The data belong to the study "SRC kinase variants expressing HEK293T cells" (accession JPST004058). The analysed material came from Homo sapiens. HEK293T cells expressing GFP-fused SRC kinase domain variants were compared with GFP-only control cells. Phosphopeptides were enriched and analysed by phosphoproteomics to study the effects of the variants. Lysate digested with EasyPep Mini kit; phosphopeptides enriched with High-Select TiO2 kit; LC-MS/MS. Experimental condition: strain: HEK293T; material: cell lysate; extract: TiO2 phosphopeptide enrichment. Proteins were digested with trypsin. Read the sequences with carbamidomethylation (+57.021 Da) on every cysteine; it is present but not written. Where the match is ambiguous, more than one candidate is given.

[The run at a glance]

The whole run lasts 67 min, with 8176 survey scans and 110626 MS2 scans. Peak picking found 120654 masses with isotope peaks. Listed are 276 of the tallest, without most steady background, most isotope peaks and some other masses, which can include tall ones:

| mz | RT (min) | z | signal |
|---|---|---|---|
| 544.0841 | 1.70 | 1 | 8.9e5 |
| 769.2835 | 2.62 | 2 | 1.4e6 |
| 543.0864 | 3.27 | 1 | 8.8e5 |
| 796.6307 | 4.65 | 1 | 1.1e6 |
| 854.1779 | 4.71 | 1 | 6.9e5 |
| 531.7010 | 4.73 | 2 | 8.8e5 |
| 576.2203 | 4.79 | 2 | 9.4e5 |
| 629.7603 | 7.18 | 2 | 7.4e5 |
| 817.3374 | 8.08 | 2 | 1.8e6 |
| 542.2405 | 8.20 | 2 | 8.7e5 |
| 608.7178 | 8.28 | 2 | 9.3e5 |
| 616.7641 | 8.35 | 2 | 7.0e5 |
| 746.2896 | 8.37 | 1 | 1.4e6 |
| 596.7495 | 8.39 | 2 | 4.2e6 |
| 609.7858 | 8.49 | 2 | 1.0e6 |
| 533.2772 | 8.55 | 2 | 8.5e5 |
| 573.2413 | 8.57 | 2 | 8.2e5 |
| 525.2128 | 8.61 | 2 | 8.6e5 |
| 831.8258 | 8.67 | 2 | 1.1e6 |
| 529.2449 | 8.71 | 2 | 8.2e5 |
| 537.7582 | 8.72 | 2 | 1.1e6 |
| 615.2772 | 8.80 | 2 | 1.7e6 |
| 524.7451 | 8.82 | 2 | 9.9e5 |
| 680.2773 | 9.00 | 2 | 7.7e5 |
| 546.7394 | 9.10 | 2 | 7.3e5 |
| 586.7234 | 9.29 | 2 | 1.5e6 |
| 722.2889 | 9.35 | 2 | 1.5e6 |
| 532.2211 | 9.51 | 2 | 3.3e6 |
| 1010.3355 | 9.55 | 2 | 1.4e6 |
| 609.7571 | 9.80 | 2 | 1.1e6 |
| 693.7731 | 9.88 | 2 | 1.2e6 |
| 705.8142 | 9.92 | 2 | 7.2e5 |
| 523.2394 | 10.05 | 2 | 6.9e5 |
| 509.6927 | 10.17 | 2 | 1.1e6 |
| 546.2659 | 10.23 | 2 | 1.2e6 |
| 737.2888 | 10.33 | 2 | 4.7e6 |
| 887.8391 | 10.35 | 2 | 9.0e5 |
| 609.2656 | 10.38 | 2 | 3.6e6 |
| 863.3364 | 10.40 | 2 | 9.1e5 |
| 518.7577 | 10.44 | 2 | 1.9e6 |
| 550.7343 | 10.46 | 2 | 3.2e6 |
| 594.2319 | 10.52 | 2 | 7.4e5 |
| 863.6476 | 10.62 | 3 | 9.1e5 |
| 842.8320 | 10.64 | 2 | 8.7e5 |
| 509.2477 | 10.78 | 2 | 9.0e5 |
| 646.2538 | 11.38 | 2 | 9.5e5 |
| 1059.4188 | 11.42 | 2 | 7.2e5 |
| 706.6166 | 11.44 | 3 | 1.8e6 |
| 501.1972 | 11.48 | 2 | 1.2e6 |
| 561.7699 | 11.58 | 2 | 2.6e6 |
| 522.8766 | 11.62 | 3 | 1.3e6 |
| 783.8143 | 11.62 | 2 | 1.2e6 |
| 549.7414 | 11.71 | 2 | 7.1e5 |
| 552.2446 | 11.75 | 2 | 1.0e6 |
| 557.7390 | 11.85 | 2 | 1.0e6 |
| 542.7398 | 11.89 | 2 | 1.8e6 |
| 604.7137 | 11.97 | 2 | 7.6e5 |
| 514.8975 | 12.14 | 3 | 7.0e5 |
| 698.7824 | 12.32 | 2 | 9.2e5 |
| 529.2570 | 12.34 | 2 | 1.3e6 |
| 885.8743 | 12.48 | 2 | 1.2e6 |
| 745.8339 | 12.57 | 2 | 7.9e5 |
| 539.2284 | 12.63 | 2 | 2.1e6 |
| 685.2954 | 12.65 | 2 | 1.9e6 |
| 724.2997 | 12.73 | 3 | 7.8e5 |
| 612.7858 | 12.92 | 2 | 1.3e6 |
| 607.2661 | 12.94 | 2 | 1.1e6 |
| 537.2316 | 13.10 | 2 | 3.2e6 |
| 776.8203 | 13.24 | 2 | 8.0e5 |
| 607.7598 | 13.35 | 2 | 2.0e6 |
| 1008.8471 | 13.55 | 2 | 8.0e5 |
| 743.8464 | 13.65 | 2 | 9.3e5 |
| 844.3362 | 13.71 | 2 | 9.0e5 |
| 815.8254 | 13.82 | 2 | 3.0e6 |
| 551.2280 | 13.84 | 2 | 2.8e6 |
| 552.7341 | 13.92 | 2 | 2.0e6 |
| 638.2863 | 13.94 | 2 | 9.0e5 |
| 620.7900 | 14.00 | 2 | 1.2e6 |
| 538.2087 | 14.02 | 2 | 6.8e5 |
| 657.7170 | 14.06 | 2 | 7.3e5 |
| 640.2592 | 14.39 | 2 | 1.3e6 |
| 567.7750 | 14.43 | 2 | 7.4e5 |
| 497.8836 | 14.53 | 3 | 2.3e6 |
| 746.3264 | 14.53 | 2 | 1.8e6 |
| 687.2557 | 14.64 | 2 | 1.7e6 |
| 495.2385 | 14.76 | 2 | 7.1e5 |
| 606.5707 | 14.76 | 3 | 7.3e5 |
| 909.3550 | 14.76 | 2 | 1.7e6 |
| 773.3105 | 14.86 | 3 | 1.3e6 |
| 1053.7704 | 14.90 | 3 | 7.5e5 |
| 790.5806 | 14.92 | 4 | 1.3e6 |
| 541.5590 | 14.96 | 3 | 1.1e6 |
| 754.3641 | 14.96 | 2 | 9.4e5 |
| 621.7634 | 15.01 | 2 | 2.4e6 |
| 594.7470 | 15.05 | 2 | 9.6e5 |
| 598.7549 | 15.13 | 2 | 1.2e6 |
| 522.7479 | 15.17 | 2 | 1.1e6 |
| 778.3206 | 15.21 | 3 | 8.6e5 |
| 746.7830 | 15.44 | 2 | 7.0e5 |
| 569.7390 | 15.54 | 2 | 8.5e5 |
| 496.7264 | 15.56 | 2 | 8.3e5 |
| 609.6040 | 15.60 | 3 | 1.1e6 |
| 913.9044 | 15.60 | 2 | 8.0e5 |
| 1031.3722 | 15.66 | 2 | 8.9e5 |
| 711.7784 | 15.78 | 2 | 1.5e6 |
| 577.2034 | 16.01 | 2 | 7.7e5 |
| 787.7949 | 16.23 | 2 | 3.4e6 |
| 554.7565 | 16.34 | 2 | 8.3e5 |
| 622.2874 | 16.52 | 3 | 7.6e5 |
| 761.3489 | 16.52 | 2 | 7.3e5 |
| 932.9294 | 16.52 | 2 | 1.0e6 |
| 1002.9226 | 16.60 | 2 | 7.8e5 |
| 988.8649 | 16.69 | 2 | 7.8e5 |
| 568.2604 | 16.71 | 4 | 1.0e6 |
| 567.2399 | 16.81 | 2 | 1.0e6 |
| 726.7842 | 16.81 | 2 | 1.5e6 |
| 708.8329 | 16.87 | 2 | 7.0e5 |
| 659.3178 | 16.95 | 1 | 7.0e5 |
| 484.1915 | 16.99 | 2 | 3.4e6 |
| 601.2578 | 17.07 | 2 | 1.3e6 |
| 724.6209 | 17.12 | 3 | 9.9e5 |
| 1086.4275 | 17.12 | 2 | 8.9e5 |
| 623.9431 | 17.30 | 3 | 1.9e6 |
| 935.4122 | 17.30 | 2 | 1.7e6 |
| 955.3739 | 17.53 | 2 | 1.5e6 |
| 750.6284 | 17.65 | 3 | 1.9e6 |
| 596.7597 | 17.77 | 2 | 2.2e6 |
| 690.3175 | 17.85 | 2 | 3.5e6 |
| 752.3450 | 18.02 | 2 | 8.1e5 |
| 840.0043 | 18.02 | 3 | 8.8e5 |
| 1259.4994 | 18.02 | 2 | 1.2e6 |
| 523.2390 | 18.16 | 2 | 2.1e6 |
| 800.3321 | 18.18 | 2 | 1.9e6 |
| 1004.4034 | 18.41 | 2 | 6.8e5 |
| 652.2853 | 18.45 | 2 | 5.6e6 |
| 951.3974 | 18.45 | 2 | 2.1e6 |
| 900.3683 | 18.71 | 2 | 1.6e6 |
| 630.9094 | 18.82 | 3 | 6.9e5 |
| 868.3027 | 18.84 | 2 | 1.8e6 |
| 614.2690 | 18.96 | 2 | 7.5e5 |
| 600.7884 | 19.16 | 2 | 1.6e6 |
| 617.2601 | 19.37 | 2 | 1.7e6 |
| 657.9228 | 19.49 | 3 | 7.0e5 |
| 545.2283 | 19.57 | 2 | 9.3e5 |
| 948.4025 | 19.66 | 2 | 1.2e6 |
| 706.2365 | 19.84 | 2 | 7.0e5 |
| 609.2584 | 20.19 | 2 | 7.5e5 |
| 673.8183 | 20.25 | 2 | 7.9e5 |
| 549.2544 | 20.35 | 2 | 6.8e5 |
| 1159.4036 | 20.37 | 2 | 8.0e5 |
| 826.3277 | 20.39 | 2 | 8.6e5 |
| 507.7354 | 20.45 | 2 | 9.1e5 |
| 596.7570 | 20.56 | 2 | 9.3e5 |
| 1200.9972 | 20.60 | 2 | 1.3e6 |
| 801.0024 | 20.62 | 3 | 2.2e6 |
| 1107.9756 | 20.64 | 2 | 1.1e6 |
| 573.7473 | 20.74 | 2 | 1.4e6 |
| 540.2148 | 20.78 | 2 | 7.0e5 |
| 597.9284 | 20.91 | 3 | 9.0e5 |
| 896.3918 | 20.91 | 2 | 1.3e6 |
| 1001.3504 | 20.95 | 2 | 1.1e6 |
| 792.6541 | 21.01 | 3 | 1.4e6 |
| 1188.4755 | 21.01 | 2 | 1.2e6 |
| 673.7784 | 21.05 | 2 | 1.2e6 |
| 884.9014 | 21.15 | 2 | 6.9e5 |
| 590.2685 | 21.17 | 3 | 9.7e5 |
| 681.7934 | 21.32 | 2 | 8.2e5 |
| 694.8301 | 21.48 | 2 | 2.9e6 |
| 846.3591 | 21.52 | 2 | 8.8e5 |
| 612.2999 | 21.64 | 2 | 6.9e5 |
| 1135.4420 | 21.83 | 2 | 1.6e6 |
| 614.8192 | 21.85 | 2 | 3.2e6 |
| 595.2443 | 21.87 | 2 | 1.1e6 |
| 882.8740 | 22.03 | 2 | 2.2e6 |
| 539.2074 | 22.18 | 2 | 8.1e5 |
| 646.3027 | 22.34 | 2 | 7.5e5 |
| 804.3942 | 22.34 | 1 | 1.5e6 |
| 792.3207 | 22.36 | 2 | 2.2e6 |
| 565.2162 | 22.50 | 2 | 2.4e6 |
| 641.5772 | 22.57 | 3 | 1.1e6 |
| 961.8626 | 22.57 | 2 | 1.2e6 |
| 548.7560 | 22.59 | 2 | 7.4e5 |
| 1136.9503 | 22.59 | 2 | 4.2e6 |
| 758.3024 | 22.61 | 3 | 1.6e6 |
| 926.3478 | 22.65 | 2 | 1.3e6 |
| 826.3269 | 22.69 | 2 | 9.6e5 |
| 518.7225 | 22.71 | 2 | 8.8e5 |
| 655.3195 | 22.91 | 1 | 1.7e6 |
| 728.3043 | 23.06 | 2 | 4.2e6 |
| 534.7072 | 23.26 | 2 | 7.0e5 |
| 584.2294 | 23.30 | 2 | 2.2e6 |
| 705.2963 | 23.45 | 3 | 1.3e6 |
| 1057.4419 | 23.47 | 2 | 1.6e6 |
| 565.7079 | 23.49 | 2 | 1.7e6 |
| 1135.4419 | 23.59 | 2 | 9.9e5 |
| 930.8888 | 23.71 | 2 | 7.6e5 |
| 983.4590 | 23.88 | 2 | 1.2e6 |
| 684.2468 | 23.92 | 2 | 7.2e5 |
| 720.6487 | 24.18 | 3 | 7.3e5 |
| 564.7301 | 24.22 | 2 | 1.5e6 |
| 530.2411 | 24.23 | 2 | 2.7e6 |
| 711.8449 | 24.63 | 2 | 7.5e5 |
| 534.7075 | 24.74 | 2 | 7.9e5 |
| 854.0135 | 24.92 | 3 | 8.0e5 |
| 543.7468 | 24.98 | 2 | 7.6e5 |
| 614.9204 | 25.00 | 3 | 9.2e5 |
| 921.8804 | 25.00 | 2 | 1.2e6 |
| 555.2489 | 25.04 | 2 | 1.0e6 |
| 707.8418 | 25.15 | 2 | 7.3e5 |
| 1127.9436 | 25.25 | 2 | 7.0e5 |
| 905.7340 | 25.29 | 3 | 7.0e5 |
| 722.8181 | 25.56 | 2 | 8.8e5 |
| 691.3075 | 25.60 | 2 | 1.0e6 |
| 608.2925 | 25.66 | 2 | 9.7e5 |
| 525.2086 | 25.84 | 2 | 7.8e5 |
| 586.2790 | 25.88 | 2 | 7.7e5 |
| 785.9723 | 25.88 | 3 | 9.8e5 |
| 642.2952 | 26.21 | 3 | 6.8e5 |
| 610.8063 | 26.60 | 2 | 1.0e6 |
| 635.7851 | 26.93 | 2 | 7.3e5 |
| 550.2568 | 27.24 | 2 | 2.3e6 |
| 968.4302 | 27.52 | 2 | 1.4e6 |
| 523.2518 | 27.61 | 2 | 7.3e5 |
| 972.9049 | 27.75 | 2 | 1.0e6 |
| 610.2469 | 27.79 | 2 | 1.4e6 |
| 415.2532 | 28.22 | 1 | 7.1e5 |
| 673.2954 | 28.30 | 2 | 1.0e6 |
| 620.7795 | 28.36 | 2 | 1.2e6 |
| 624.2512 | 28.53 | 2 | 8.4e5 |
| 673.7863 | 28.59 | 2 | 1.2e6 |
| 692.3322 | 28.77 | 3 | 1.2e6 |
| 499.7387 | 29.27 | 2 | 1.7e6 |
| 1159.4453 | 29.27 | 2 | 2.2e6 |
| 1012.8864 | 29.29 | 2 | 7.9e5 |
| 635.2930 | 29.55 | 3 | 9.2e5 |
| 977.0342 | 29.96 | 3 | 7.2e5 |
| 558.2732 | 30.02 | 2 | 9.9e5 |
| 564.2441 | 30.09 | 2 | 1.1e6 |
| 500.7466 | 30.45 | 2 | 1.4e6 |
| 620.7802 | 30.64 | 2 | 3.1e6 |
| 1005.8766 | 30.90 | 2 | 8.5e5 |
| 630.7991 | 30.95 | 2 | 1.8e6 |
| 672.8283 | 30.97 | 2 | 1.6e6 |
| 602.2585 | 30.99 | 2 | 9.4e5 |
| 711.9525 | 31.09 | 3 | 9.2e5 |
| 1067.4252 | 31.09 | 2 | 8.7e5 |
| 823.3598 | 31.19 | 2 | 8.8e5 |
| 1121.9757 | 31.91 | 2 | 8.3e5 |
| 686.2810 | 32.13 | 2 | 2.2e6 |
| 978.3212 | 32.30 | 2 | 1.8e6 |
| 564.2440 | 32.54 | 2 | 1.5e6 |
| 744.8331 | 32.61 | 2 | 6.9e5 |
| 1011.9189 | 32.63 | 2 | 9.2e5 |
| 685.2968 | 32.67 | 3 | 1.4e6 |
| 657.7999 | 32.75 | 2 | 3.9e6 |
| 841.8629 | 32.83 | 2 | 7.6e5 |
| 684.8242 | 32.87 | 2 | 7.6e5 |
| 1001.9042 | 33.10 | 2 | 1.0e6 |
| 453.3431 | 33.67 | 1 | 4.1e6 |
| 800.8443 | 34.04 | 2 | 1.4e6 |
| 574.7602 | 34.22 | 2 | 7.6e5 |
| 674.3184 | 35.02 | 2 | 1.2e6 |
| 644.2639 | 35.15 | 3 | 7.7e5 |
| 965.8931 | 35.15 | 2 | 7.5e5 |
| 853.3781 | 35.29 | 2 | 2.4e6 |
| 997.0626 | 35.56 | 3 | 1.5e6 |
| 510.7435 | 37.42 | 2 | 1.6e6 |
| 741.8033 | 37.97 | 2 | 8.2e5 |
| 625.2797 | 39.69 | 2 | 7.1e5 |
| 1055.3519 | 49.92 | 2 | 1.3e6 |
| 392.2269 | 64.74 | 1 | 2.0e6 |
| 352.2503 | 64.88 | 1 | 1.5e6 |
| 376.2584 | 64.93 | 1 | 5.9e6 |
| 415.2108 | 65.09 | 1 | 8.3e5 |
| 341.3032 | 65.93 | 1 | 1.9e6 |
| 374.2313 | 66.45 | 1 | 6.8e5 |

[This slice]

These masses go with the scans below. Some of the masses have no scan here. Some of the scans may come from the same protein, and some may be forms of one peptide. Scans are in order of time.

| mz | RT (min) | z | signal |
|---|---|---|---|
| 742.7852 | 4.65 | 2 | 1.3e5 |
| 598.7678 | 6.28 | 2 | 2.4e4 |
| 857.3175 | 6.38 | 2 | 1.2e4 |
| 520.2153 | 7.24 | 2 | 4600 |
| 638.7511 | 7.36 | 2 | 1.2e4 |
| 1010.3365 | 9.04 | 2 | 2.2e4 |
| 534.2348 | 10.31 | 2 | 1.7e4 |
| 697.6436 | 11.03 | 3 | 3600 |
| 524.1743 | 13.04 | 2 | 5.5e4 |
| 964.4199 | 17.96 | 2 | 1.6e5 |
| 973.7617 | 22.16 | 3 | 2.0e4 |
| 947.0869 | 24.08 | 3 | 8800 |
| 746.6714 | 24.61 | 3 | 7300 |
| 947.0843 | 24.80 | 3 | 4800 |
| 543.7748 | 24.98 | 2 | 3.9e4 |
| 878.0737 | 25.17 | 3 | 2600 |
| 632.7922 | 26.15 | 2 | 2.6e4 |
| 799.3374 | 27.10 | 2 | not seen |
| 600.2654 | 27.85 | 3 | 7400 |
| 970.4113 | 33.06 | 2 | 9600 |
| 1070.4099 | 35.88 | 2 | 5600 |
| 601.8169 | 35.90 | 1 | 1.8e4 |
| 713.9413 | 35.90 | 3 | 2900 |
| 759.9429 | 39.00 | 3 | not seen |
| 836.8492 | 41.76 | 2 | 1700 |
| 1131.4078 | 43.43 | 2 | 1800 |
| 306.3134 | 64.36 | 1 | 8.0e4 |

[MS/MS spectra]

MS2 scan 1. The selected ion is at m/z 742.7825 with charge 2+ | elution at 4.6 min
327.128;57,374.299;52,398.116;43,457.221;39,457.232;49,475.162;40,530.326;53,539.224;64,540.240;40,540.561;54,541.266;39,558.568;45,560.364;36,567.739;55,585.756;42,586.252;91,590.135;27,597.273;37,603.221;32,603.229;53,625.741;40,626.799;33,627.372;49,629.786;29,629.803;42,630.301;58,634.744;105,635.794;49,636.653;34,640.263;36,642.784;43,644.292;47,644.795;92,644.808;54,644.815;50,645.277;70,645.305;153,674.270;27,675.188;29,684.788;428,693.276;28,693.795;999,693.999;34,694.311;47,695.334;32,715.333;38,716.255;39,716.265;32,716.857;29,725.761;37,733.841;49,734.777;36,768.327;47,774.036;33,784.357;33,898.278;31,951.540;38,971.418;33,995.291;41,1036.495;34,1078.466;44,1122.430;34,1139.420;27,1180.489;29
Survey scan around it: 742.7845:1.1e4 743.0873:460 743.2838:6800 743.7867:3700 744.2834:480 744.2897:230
Explained peaks:
b4: 475.16
y5-H3PO4: 530.33
y4: 541.27
y10-H3PO4^2+: 585.76
b5: 603.23
y10-H2O^2+: 625.74
y10^2+: 634.74
parent-H3PO4^2+: 693.80
y6: 715.33
y7-H3PO4: 784.36
y9-NH3: 1122.43
y9: 1139.42
ID: SEEEQS(ph)SSS(ph)VKK (80%) or SEEEQS(ph)SS(ph)SVKK (10%) or SEEEQSS(ph)SS(ph)VKK (5%)
The fragments leave the site open.

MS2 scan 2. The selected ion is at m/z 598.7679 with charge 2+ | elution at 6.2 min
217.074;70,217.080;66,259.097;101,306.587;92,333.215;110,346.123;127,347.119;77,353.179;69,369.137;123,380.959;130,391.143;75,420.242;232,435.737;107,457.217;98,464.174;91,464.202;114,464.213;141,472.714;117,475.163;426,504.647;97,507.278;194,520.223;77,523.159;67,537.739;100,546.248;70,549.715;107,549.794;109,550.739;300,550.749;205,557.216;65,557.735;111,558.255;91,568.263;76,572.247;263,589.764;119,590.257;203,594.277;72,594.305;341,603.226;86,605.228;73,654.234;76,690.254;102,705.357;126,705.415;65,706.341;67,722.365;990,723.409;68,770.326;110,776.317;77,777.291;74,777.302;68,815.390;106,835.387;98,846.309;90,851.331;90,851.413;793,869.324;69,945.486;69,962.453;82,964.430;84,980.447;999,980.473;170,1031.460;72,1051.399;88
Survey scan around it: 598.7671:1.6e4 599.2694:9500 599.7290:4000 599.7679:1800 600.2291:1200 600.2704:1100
Explained peaks:
b2: 217.08
y3: 333.22
b3: 346.12
y7-NH3^2+: 353.18
y4: 420.24
b4: 475.16
y5: 507.28
y10-H2O^2+: 546.25
parent-H2O^2+: 589.76
parent-NH3^2+: 590.26
y6: 594.31
b5: 603.23
b6: 690.25
y7: 722.37
b7: 777.29
b8-H2O: 846.31
y8: 851.41
y9-H2O: 962.45
y9: 980.45
ID: SEEEQSSSSVK (99%)

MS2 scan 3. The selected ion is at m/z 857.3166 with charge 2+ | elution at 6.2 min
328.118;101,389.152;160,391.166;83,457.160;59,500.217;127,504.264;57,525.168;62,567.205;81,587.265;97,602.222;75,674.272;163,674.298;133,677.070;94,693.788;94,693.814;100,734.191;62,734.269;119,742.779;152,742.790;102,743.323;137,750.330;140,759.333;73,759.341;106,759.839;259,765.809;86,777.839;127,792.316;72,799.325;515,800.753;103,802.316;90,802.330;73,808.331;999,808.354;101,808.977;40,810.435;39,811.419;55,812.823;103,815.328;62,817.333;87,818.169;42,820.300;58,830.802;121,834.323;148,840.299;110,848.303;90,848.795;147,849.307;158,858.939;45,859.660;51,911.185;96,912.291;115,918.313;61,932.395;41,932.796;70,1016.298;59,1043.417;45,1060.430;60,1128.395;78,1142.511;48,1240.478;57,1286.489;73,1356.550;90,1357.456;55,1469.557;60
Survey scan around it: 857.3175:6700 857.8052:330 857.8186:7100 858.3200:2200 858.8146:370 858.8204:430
Explained peaks:
y4: 500.22
b4: 525.17
y6: 674.27
y12-H3PO4^2+: 693.79
y12-NH3^2+: 734.27
y12^2+: 742.78
y7: 802.33
parent-H3PO4^2+: 808.33
parent-H2O^2+: 848.30
parent-NH3^2+: 848.80
b7: 912.29
ID: NDKS(ph)EEEQSSS(ph)SVK (35%) or NDKS(ph)EEEQSSSS(ph)VK (35%) or NDKS(ph)EEEQSS(ph)SSVK (15%) or NDKS(ph)EEEQS(ph)SSSVK (15%)
The fragments leave the site open.

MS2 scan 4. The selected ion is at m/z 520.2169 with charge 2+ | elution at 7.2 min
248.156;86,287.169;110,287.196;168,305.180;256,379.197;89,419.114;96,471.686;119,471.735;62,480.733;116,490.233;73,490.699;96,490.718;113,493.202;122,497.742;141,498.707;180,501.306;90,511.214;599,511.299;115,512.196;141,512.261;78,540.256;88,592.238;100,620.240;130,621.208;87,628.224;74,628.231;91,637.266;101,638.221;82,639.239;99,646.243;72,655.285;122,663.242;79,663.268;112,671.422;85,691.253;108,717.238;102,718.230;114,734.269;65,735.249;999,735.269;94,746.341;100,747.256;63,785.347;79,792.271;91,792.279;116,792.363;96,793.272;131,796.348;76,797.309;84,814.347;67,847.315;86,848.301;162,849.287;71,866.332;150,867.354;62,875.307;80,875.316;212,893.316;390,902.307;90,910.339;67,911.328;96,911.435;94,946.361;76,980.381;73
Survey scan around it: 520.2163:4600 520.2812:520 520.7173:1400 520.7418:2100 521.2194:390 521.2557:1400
Explained peaks: nothing assigned
ID: unassigned

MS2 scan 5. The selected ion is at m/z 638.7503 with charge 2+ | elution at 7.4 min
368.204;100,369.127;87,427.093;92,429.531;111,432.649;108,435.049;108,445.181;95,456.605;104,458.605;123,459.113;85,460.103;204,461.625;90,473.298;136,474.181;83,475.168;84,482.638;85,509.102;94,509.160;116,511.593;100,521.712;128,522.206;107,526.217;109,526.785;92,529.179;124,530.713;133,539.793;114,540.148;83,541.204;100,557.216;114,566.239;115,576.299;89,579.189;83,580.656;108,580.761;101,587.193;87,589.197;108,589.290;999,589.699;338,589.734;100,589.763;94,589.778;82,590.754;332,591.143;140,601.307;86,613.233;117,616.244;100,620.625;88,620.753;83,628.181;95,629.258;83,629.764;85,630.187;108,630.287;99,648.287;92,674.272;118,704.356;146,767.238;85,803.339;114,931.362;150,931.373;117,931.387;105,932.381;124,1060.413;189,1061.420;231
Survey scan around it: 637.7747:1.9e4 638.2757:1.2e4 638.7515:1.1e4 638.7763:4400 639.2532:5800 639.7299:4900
Explained peaks:
b4: 475.17
y9-H2O^2+: 521.71
y9^2+: 530.71
y6-H3PO4: 576.30
parent-H3PO4^2+: 589.76
y6: 674.27
y7-H3PO4: 704.36
y8: 931.37
y8 M+1: 932.38
y9: 1060.41
y9 M+1: 1061.42
ID: SEEEQS(ph)SSSVK (30%) or SEEEQSSS(ph)SVK (20%) or SEEEQSSSS(ph)VK (20%) or SEEEQSS(ph)SSVK (20%)
The fragments leave the site open.

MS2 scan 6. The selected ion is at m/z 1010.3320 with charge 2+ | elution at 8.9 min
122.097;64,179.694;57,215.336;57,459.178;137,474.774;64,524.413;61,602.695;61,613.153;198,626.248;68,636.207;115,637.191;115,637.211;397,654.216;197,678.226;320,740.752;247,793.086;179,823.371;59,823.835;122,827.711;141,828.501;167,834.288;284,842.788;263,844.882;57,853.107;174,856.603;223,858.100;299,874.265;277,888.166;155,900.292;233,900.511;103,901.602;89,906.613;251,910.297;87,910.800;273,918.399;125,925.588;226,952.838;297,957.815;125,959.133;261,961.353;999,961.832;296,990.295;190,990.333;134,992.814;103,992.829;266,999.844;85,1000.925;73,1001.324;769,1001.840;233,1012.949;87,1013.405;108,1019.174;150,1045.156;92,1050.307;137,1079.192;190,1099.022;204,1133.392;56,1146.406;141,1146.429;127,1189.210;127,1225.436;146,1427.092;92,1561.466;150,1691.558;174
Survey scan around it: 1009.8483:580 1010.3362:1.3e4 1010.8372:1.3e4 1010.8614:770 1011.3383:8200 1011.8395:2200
Explained peaks:
b4: 459.18
y6: 636.21
b13-H2O^2+: 740.75
b15^2+: 842.79
b16^2+: 900.29
y16^2+: 910.30
b17^2+: 957.82
parent-H3PO4^2+: 961.35
parent-H2O^2+: 1001.32
b10: 1146.43
y14: 1561.47
ID: EAEEGEDDRDS(ph)ANGEDDS (90%)

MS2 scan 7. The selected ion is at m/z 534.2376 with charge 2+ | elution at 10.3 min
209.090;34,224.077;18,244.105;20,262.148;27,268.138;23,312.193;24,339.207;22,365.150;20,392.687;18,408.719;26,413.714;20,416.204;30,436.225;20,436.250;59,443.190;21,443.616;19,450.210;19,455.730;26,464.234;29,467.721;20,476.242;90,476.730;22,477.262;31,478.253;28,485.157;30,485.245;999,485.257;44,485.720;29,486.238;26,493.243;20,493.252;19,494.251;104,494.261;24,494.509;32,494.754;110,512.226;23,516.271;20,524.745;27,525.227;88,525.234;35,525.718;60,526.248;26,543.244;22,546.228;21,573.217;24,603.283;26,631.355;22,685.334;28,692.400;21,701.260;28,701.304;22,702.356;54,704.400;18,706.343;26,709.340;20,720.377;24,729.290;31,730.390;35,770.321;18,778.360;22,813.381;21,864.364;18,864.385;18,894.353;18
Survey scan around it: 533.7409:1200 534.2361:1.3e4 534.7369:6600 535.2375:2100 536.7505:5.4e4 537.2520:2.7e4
Explained peaks:
y2: 262.15
b2: 268.14
a3: 339.21
b4-H3PO4: 436.23
parent-H3PO4^2+: 485.25
b5-H3PO4: 493.25
parent-H2O^2+: 525.23
parent-NH3^2+: 525.72
b5-H2O: 573.22
y6-H3PO4: 603.28
y6: 701.26
y7-H3PO4: 702.36
ID: (pyro)-QRVS(ph)GNTSR (75%) or (pyro)-QRVSGNT(ph)SR (10%)
The fragments leave the site open.

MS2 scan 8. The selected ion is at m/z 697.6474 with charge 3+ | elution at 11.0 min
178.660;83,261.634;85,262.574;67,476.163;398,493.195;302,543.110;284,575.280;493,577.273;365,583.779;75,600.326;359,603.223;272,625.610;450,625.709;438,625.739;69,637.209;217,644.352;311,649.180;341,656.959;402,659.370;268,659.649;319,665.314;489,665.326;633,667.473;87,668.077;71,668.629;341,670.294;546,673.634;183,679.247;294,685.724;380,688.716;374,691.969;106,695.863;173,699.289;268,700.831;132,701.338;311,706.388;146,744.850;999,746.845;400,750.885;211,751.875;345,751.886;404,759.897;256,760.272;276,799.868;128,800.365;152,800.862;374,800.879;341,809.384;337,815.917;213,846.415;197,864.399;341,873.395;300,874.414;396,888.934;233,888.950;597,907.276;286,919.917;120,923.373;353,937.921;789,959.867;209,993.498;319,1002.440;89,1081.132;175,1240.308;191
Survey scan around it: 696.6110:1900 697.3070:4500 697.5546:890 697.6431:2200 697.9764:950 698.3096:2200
Explained peaks:
b5: 603.22
y17^3+: 668.63
parent-NH3^3+: 691.97
y13-H3PO4^2+: 695.86
y12^2+: 701.34
y13^2+: 744.85
y14-H3PO4^2+: 759.90
b7-NH3: 760.27
y14-H2O^2+: 799.87
y14-NH3^2+: 800.37
y15-H2O^2+: 864.40
y15^2+: 873.40
y16-H3PO4^2+: 888.93
b16^2+: 923.37
y16^2+: 937.92
y17^2+: 1002.44
ID: SEEEQSSSS(ph)VKKDETNVK (25%) or SEEEQSSSSVKKDET(ph)NVK (20%) or SEEEQSS(ph)SSVKKDETNVK (20%) or SEEEQSSS(ph)SVKKDETNVK (15%)
The fragments leave the site open.

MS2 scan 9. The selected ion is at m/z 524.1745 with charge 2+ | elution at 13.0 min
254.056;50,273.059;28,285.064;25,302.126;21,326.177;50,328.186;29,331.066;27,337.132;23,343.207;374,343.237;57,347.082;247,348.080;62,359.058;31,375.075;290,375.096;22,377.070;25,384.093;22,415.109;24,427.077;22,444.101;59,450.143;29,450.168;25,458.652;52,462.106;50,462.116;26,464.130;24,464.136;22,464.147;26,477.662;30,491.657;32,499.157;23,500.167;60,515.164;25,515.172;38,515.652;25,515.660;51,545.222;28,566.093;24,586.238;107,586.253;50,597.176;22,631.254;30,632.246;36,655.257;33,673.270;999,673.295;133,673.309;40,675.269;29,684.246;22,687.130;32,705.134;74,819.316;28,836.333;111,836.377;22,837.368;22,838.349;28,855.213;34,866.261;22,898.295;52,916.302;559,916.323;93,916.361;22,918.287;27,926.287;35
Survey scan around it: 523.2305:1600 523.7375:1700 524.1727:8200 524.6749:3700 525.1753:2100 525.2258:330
Explained peaks:
y3-NH3: 326.18
internal Y(ph)S: 331.07
y3: 343.21
a2: 347.08
b2: 375.08
b3-H2O: 444.10
y6-NH3^2+: 450.14
y6^2+: 458.65
b3: 462.11
internal SY(ph)PA: 499.16
parent-H2O^2+: 515.17
parent-NH3^2+: 515.66
y4: 586.24
y5-H2O: 655.26
y5: 673.27
b4-H2O: 687.13
b4: 705.13
b6-H2O: 855.21
y6-H2O: 898.30
y6: 916.30
ID: MY(ph)SY(ph)PAR (99%)

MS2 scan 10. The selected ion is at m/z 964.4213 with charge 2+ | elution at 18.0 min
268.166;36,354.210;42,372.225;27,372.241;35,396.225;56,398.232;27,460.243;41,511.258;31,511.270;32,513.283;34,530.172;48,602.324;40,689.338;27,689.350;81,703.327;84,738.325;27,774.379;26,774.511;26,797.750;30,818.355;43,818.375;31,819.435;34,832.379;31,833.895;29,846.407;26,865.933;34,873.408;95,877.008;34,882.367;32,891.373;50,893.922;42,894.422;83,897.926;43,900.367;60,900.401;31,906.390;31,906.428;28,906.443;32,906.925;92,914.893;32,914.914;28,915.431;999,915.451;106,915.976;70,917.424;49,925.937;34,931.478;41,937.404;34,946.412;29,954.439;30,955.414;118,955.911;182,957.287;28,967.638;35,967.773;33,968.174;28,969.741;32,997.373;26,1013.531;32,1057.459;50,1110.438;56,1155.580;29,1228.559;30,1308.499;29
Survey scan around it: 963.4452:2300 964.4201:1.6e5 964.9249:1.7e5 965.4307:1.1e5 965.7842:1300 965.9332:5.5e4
Explained peaks:
y3: 372.23
b5-H3PO4: 511.26
y5: 602.32
y6: 689.35
y7: 818.38
b16-H2O^2+: 882.37
b16^2+: 891.37
parent-H3PO4^2+: 915.43
y8: 931.48
parent-H2O^2+: 955.41
parent-NH3^2+: 955.91
b9: 997.37
b10: 1110.44
b12-H3PO4: 1228.56
b12-H2O: 1308.50
ID: S(ph)RPTSEGSDIESTEPQK (40%) or SRPTSEGS(ph)DIESTEPQK (25%) or SRPTS(ph)EGSDIESTEPQK (20%) or SRPT(ph)SEGSDIESTEPQK (5%)
The fragments leave the site open.

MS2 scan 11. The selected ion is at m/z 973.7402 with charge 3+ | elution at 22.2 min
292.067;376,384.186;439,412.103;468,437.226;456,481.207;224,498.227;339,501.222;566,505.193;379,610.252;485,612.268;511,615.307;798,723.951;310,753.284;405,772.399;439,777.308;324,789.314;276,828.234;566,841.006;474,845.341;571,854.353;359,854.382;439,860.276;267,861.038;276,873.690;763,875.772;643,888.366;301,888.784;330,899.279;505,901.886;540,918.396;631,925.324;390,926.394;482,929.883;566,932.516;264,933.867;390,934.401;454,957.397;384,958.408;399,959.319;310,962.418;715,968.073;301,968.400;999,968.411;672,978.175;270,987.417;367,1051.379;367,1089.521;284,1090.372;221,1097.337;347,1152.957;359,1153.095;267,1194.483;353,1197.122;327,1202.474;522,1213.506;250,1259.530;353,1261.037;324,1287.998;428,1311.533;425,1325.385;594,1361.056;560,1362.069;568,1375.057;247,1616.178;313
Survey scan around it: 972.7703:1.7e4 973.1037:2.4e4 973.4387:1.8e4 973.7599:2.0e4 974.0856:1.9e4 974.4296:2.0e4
Explained peaks:
b4-H2O: 384.19
y8^2+: 437.23
b5-H2O: 498.23
b6: 615.31
y7: 772.40
y15-NH3^2+: 845.34
y22^3+: 873.69
y17-H2O^2+: 958.41
parent-NH3^3+: 968.07
b8-H2O: 968.40
parent-NH3^3+ M+1: 968.41
y10: 1089.52
y19^2+: 1152.96
y20^2+: 1202.47
b10: 1213.51
y21^2+: 1259.53
ID: QATTNVY(ph)QVQTGSEY(ph)TDTSNHSSLK (60%) or QATTNVY(ph)QVQTGS(ph)EYTDTSNHSSLK (10%) or QATTNVYQVQTGS(ph)EY(ph)TDTSNHSSLK (10%)
The fragments leave the site open.

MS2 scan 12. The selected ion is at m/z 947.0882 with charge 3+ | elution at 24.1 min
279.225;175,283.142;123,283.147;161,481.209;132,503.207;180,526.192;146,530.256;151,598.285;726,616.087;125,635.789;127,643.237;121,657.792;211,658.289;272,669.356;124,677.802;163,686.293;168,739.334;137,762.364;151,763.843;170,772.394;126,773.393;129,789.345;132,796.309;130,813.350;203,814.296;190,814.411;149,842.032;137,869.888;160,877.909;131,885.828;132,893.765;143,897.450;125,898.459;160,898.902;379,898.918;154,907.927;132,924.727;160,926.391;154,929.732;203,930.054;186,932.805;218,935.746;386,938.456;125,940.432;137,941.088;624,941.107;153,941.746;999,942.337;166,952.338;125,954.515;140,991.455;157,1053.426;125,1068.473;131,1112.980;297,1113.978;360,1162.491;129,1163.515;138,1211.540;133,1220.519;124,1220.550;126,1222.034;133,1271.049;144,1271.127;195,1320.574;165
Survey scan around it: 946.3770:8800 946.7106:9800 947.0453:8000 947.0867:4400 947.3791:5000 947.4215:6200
Explained peaks:
b3-H2O: 283.14
b6-NH3: 598.29
y7: 772.39
y16^2+: 877.91
parent-H2O^3+: 941.09
y18^2+: 991.46
y19^2+: 1112.98
y20^2+: 1162.49
y23^2+: 1320.57
ID: QATTNVY(ph)QVQTGSEYTDTSNHSSLK (80%) or QATTNVYQVQTGSEY(ph)TDTSNHSSLK (5%)
The fragments leave the site open.

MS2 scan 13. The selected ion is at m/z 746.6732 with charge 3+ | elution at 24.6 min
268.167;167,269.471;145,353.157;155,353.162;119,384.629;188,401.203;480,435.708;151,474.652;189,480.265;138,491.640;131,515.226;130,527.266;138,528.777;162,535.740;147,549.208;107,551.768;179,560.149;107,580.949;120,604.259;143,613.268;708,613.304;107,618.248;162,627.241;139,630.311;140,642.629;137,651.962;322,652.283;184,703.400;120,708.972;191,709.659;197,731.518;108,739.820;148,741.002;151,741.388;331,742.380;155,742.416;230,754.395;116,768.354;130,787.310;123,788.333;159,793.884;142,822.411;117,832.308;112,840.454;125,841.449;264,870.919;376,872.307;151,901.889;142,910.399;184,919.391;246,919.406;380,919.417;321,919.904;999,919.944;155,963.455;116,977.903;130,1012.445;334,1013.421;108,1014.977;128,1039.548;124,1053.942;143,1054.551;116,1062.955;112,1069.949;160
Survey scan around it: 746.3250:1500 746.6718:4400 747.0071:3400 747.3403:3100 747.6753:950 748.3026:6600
Explained peaks: nothing assigned
ID: unidentified

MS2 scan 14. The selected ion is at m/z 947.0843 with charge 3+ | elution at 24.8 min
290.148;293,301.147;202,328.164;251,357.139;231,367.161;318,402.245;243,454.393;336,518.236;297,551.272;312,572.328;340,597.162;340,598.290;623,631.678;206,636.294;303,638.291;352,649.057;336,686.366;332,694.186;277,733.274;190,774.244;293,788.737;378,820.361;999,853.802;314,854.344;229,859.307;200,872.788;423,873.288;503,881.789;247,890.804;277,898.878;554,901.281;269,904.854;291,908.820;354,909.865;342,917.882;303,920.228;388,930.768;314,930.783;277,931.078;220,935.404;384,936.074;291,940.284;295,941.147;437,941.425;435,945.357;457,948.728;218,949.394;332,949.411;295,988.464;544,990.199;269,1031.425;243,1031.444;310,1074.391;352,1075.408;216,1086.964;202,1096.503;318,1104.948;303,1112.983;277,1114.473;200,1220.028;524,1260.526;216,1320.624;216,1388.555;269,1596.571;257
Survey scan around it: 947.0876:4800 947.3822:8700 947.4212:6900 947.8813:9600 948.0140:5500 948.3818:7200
Explained peaks:
b3: 301.15
b6-NH3: 598.29
y16^2+: 917.88
parent-NH3^3+: 941.43
y9: 988.46
y18^2+: 1031.44
y19^2+: 1112.98
ID: QATTNVYQVQTGSEY(ph)TDTSNHSSLK (40%)

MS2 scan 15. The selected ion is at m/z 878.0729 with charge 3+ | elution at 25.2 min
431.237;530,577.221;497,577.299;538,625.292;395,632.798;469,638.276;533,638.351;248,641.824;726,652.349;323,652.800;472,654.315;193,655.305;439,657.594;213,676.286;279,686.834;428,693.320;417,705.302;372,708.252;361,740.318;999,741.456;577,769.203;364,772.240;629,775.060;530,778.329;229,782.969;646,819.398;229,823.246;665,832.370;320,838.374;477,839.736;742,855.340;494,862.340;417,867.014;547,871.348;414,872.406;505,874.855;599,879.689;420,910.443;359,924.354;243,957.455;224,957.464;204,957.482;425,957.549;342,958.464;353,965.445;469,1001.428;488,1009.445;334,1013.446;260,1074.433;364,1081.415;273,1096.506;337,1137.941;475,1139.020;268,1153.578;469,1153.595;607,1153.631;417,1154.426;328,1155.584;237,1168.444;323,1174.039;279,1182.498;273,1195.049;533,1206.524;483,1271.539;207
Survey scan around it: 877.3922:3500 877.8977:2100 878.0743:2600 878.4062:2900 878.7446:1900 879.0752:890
Explained peaks:
b10^2+: 577.22
y11^2+: 577.30
y6: 654.32
b12^2+: 676.29
b13^2+: 740.32
b15^2+: 838.37
y23^3+: 839.74
parent-NH3^3+: 872.41
y9: 957.46
b19-H2O^2+: 1009.45
y11: 1153.58
y21^2+: 1174.04
ID: DGLASY(ph)NHSQVVQPVTTTGPEHSK (45%)

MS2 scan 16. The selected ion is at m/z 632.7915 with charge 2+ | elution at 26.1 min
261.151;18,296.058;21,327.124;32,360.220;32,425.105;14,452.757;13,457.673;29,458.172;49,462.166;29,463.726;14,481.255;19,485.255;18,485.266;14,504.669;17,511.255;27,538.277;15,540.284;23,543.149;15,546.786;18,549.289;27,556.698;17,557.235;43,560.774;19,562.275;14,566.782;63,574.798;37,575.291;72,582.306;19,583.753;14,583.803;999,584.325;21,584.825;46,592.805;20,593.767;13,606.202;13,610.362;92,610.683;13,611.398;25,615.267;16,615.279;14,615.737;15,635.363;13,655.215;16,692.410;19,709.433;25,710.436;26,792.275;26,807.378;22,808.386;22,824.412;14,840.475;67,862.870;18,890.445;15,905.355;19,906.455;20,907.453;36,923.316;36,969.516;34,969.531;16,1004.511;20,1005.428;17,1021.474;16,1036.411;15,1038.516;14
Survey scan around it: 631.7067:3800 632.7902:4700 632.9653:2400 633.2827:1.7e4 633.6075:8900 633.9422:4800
Explained peaks:
y2: 261.15
b3-H3PO4: 327.12
y3: 360.22
b3: 425.11
b4-H3PO4: 458.17
internal MVHL: 481.26
y8^2+: 485.27
y9-H2O^2+: 540.28
y9^2+: 549.29
b5-H3PO4: 557.24
parent-H3PO4^2+: 583.80
y5: 610.36
b5: 655.22
y6-NH3: 692.41
y6: 709.43
b6: 792.28
b7-H3PO4: 807.38
b7-H3PO4 M+1: 808.39
y7: 840.48
b7: 905.36
b8-H3PO4: 906.46
y8: 969.52
ID: S(ph)QEMVHLVNK (99%)

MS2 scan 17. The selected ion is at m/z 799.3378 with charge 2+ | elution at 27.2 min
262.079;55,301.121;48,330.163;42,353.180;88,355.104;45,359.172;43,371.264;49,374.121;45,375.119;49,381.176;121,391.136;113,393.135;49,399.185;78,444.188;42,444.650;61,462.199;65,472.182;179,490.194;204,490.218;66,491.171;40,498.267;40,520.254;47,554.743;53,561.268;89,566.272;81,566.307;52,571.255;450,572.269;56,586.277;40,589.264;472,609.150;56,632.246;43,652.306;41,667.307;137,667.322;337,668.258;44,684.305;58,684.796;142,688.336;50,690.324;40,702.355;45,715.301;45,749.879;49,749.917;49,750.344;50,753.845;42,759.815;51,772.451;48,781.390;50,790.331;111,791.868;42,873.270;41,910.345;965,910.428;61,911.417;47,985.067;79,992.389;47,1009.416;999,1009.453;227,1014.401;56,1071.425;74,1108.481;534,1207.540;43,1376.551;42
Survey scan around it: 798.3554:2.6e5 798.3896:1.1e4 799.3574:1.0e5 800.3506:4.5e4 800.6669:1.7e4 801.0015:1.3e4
Explained peaks:
b3: 391.14
a4: 462.20
b4-H2O: 472.18
b4: 490.19
y9^2+: 554.74
a5: 561.27
y5: 566.27
b5-H2O: 571.26
b5: 589.26
y6: 667.32
y11^2+: 684.31
b6: 688.34
parent-H3PO4^2+: 750.34
parent-H2O^2+: 790.33
y7: 910.35
y8-NH3: 992.39
y8: 1009.42
b8-H2O: 1014.40
b9-H2O: 1071.43
y9: 1108.48
y10: 1207.54
ID: ETCVVVY(ph)TGYGNR (99%)

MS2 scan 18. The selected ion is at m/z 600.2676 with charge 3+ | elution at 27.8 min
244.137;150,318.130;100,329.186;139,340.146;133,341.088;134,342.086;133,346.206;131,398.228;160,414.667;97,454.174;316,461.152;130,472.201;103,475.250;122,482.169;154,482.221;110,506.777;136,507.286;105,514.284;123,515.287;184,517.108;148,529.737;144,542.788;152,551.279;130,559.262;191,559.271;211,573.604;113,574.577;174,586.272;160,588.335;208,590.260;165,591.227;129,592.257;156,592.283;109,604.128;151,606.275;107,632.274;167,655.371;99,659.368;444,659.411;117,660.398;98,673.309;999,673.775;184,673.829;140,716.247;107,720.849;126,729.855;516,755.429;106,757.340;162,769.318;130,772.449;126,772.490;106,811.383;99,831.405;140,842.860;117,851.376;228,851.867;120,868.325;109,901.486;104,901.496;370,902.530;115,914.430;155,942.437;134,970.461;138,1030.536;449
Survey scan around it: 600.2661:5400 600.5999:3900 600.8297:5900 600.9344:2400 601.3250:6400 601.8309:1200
Explained peaks:
y2-H2O: 244.14
b2: 341.09
b3: 454.17
y10^2+: 559.26
y12^2+: 673.31
y13-H2O^2+: 720.85
y13^2+: 729.86
b13^2+: 769.32
y14-NH3^2+: 842.86
y14^2+: 851.38
b7: 868.33
y8-NH3: 914.43
ID: PY(ph)LPMGEASRPEESR (85%)

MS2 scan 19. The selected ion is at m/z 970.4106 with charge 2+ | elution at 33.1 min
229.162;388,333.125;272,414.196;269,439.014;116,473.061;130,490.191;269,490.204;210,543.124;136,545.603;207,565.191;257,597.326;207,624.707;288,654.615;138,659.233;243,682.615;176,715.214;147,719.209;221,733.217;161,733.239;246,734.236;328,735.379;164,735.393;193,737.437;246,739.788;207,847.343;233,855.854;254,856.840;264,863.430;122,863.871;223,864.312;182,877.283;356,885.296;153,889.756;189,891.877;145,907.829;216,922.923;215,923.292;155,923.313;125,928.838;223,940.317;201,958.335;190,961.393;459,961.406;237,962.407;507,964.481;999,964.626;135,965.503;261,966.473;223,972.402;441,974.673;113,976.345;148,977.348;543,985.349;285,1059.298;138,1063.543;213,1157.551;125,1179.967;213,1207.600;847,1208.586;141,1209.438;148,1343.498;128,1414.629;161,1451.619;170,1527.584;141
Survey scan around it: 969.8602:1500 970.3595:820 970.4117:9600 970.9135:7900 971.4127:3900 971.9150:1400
Explained peaks:
b5: 490.19
y6: 597.33
b6-H2O: 715.21
b6: 733.22
b16-H2O^2+: 847.34
y15^2+: 855.85
y8: 863.43
b8: 877.28
b9-H2O: 958.34
parent-H2O^2+: 961.41
y9: 964.48
b9: 976.35
y10: 1063.54
y12: 1207.60
b12: 1343.50
b14: 1527.58
ID: SAAEMY(ph)GSVTEHPSPSPL (85%)

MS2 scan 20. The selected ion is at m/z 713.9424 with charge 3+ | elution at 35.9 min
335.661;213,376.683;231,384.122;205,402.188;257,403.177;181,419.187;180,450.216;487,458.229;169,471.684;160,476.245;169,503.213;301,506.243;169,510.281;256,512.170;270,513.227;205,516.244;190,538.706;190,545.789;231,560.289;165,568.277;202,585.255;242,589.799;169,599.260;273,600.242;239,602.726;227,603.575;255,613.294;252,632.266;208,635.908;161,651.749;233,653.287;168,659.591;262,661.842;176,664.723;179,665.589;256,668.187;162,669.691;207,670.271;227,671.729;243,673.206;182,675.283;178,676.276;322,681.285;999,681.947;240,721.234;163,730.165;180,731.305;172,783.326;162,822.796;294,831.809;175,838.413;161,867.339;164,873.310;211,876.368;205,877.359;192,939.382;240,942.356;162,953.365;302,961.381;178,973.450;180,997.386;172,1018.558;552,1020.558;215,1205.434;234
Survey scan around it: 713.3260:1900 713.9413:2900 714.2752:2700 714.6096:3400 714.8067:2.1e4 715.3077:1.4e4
Explained peaks:
y6^2+: 335.66
y4-H2O: 458.23
y9^2+: 503.21
y11-H3PO4^2+: 568.28
y5: 613.29
y16^3+: 635.91
y6-NH3: 653.29
parent-H3PO4^3+: 681.29
b5: 721.23
y14-H2O^2+: 822.80
y14^2+: 831.81
y8: 838.41
y16^2+: 953.37
ID: FSGWY(ph)DADLS(ph)PAGHEEAK (90%)

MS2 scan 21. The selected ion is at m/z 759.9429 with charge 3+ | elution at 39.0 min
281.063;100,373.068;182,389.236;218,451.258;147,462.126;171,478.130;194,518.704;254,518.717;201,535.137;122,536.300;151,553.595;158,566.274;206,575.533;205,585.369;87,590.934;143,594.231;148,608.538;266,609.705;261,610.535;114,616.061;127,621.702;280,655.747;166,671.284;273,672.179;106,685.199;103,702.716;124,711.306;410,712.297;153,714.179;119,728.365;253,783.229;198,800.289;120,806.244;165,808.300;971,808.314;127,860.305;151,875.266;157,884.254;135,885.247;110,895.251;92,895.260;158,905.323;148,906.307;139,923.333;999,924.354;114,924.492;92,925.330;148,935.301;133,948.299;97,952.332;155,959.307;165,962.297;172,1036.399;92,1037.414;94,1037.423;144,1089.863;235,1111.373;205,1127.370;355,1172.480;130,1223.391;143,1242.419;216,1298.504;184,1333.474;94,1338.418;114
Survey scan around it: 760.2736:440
Explained peaks:
y7^2+: 518.70
b7: 806.24
y5: 808.30
b8-H2O: 875.27
y6-H2O: 905.32
y6-NH3: 906.31
y6: 923.33
b9-H2O: 962.30
y7: 1036.40
b10: 1127.37
b11: 1242.42
y9: 1298.50
ID: SAAEM(ox)Y(ph)GSSFDLDY(ph)DFQR (80%) or S(ph)AAEM(ox)YGSSFDLDY(ph)DFQR (5%)
The fragments leave the site open.

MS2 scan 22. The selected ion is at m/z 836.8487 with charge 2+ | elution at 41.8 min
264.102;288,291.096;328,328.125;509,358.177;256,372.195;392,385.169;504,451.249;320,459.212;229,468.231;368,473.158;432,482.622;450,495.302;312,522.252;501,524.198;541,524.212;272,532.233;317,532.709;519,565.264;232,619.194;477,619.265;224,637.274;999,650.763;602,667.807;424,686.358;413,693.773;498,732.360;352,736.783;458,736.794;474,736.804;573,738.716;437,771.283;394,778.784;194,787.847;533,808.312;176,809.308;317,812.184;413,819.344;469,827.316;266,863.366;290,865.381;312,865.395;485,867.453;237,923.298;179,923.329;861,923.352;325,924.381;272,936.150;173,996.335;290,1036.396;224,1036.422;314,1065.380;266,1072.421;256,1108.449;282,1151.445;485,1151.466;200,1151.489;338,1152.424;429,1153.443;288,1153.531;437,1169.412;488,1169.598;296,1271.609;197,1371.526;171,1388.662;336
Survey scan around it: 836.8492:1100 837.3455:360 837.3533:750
Explained peaks:
b5: 522.25
y4: 565.26
b6-H2O: 619.27
b6: 637.27
b7-H2O: 732.36
y11^2+: 736.79
parent-H3PO4^2+: 787.85
y5: 808.31
b8: 865.40
y6: 923.33
y7: 1036.42
y8: 1151.45
ID: LSSSFDLDY(ph)DFQR (99%)

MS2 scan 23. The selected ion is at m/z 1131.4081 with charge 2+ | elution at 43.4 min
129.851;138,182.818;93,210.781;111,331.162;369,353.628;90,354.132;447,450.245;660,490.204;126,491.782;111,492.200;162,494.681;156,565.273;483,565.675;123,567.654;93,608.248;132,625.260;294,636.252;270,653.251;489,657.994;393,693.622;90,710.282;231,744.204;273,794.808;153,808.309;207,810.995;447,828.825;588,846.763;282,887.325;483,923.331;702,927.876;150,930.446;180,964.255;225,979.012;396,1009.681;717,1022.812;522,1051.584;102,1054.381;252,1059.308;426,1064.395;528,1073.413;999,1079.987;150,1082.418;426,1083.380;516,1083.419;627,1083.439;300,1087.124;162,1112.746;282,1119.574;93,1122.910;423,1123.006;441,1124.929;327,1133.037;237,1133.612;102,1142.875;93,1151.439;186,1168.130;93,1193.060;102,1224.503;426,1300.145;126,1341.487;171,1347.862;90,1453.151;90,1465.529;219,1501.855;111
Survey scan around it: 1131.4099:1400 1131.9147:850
Explained peaks:
y3: 450.25
b5: 490.20
y4: 565.27
b6: 653.25
b7: 710.28
y5: 808.31
y6: 923.33
parent-H3PO4^2+: 1082.42
parent-NH3^2+: 1122.91
y8: 1151.44
y10: 1465.53
ID: SAAEMYGSS(ph)FDLDY(ph)DFQR (50%) or SAAEMYGS(ph)SFDLDY(ph)DFQR (30%) or SAAEMY(ph)GSSFDLDY(ph)DFQR (20%)
The fragments leave the site open.

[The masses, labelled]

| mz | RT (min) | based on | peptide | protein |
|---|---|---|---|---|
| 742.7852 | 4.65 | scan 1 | SEEEQS(ph)SSS(ph)VKK (site uncertain) | HNRNPC |
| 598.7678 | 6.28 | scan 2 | SEEEQSSSSVK | HNRNPC |
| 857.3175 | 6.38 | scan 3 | NDKS(ph)EEEQSSS(ph)SVK (site uncertain) | HNRNPC |
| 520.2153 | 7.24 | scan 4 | unassigned | - |
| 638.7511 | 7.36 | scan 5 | SEEEQS(ph)SSSVK (site uncertain) | HNRNPC |
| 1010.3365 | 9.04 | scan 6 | EAEEGEDDRDS(ph)ANGEDDS | HNRNPC |
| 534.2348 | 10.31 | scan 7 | (pyro)-QRVS(ph)GNTSR (site uncertain) | HNRNPC |
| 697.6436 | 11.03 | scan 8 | SEEEQSSSS(ph)VKKDETNVK (site uncertain) | HNRNPC |
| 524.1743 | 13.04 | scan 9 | MY(ph)SY(ph)PAR | HNRNPC |
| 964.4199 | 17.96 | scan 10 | S(ph)RPTSEGSDIESTEPQK (site uncertain) | LARP7 |
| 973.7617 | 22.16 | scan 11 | QATTNVY(ph)QVQTGSEY(ph)TDTSNHSSLK (uncertain) | GIT2, if the peptide is right |
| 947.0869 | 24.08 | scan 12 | QATTNVY(ph)QVQTGSEYTDTSNHSSLK (site uncertain) | GIT2 |
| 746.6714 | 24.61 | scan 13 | unassigned | - |
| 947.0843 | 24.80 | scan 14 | QATTNVYQVQTGSEY(ph)TDTSNHSSLK (only a guess) | GIT2, if the peptide is right |
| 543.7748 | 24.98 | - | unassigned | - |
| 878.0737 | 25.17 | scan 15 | DGLASY(ph)NHSQVVQPVTTTGPEHSK (only a guess) | ARNT, if the peptide is right |
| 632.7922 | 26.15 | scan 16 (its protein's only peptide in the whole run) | S(ph)QEMVHLVNK | CD44 (rests on one peptide) |
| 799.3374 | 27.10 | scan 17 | ETCVVVY(ph)TGYGNR | SMN1 |
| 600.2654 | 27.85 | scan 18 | PY(ph)LPMGEASRPEESR | GIT2 |
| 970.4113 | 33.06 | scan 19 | SAAEMY(ph)GSVTEHPSPSPL | HNRNPC |
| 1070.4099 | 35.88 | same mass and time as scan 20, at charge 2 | FSGWY(ph)DADLS(ph)PAGHEEAK | PGAM1 |
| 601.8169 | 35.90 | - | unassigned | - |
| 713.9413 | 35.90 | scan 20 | FSGWY(ph)DADLS(ph)PAGHEEAK | PGAM1 |
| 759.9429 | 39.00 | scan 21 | SAAEM(ox)Y(ph)GSSFDLDY(ph)DFQR (site uncertain) | a variant or close relative of HNRNPC |
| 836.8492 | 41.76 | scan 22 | LSSSFDLDY(ph)DFQR | HNRNPC |
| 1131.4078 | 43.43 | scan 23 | SAAEMYGSS(ph)FDLDY(ph)DFQR (site uncertain) | a variant or close relative of HNRNPC |
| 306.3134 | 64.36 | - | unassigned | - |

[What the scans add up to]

- Scans 1, 2, 3, 5, 6, 7, 8, 9, 19, 21, 22 and 23: 10 peptides of Heterogeneous nuclear ribonucleoproteins C1/C2 (HNRNPC, P07910) or of its close relatives.
- Scans 12 and 18: 2 peptides of ARF GTPase-activating protein GIT2 (GIT2, Q14161). These scans cover residues 478-502 and 524-538 of its 759 residues. Scans 11 and 14 may belong here too.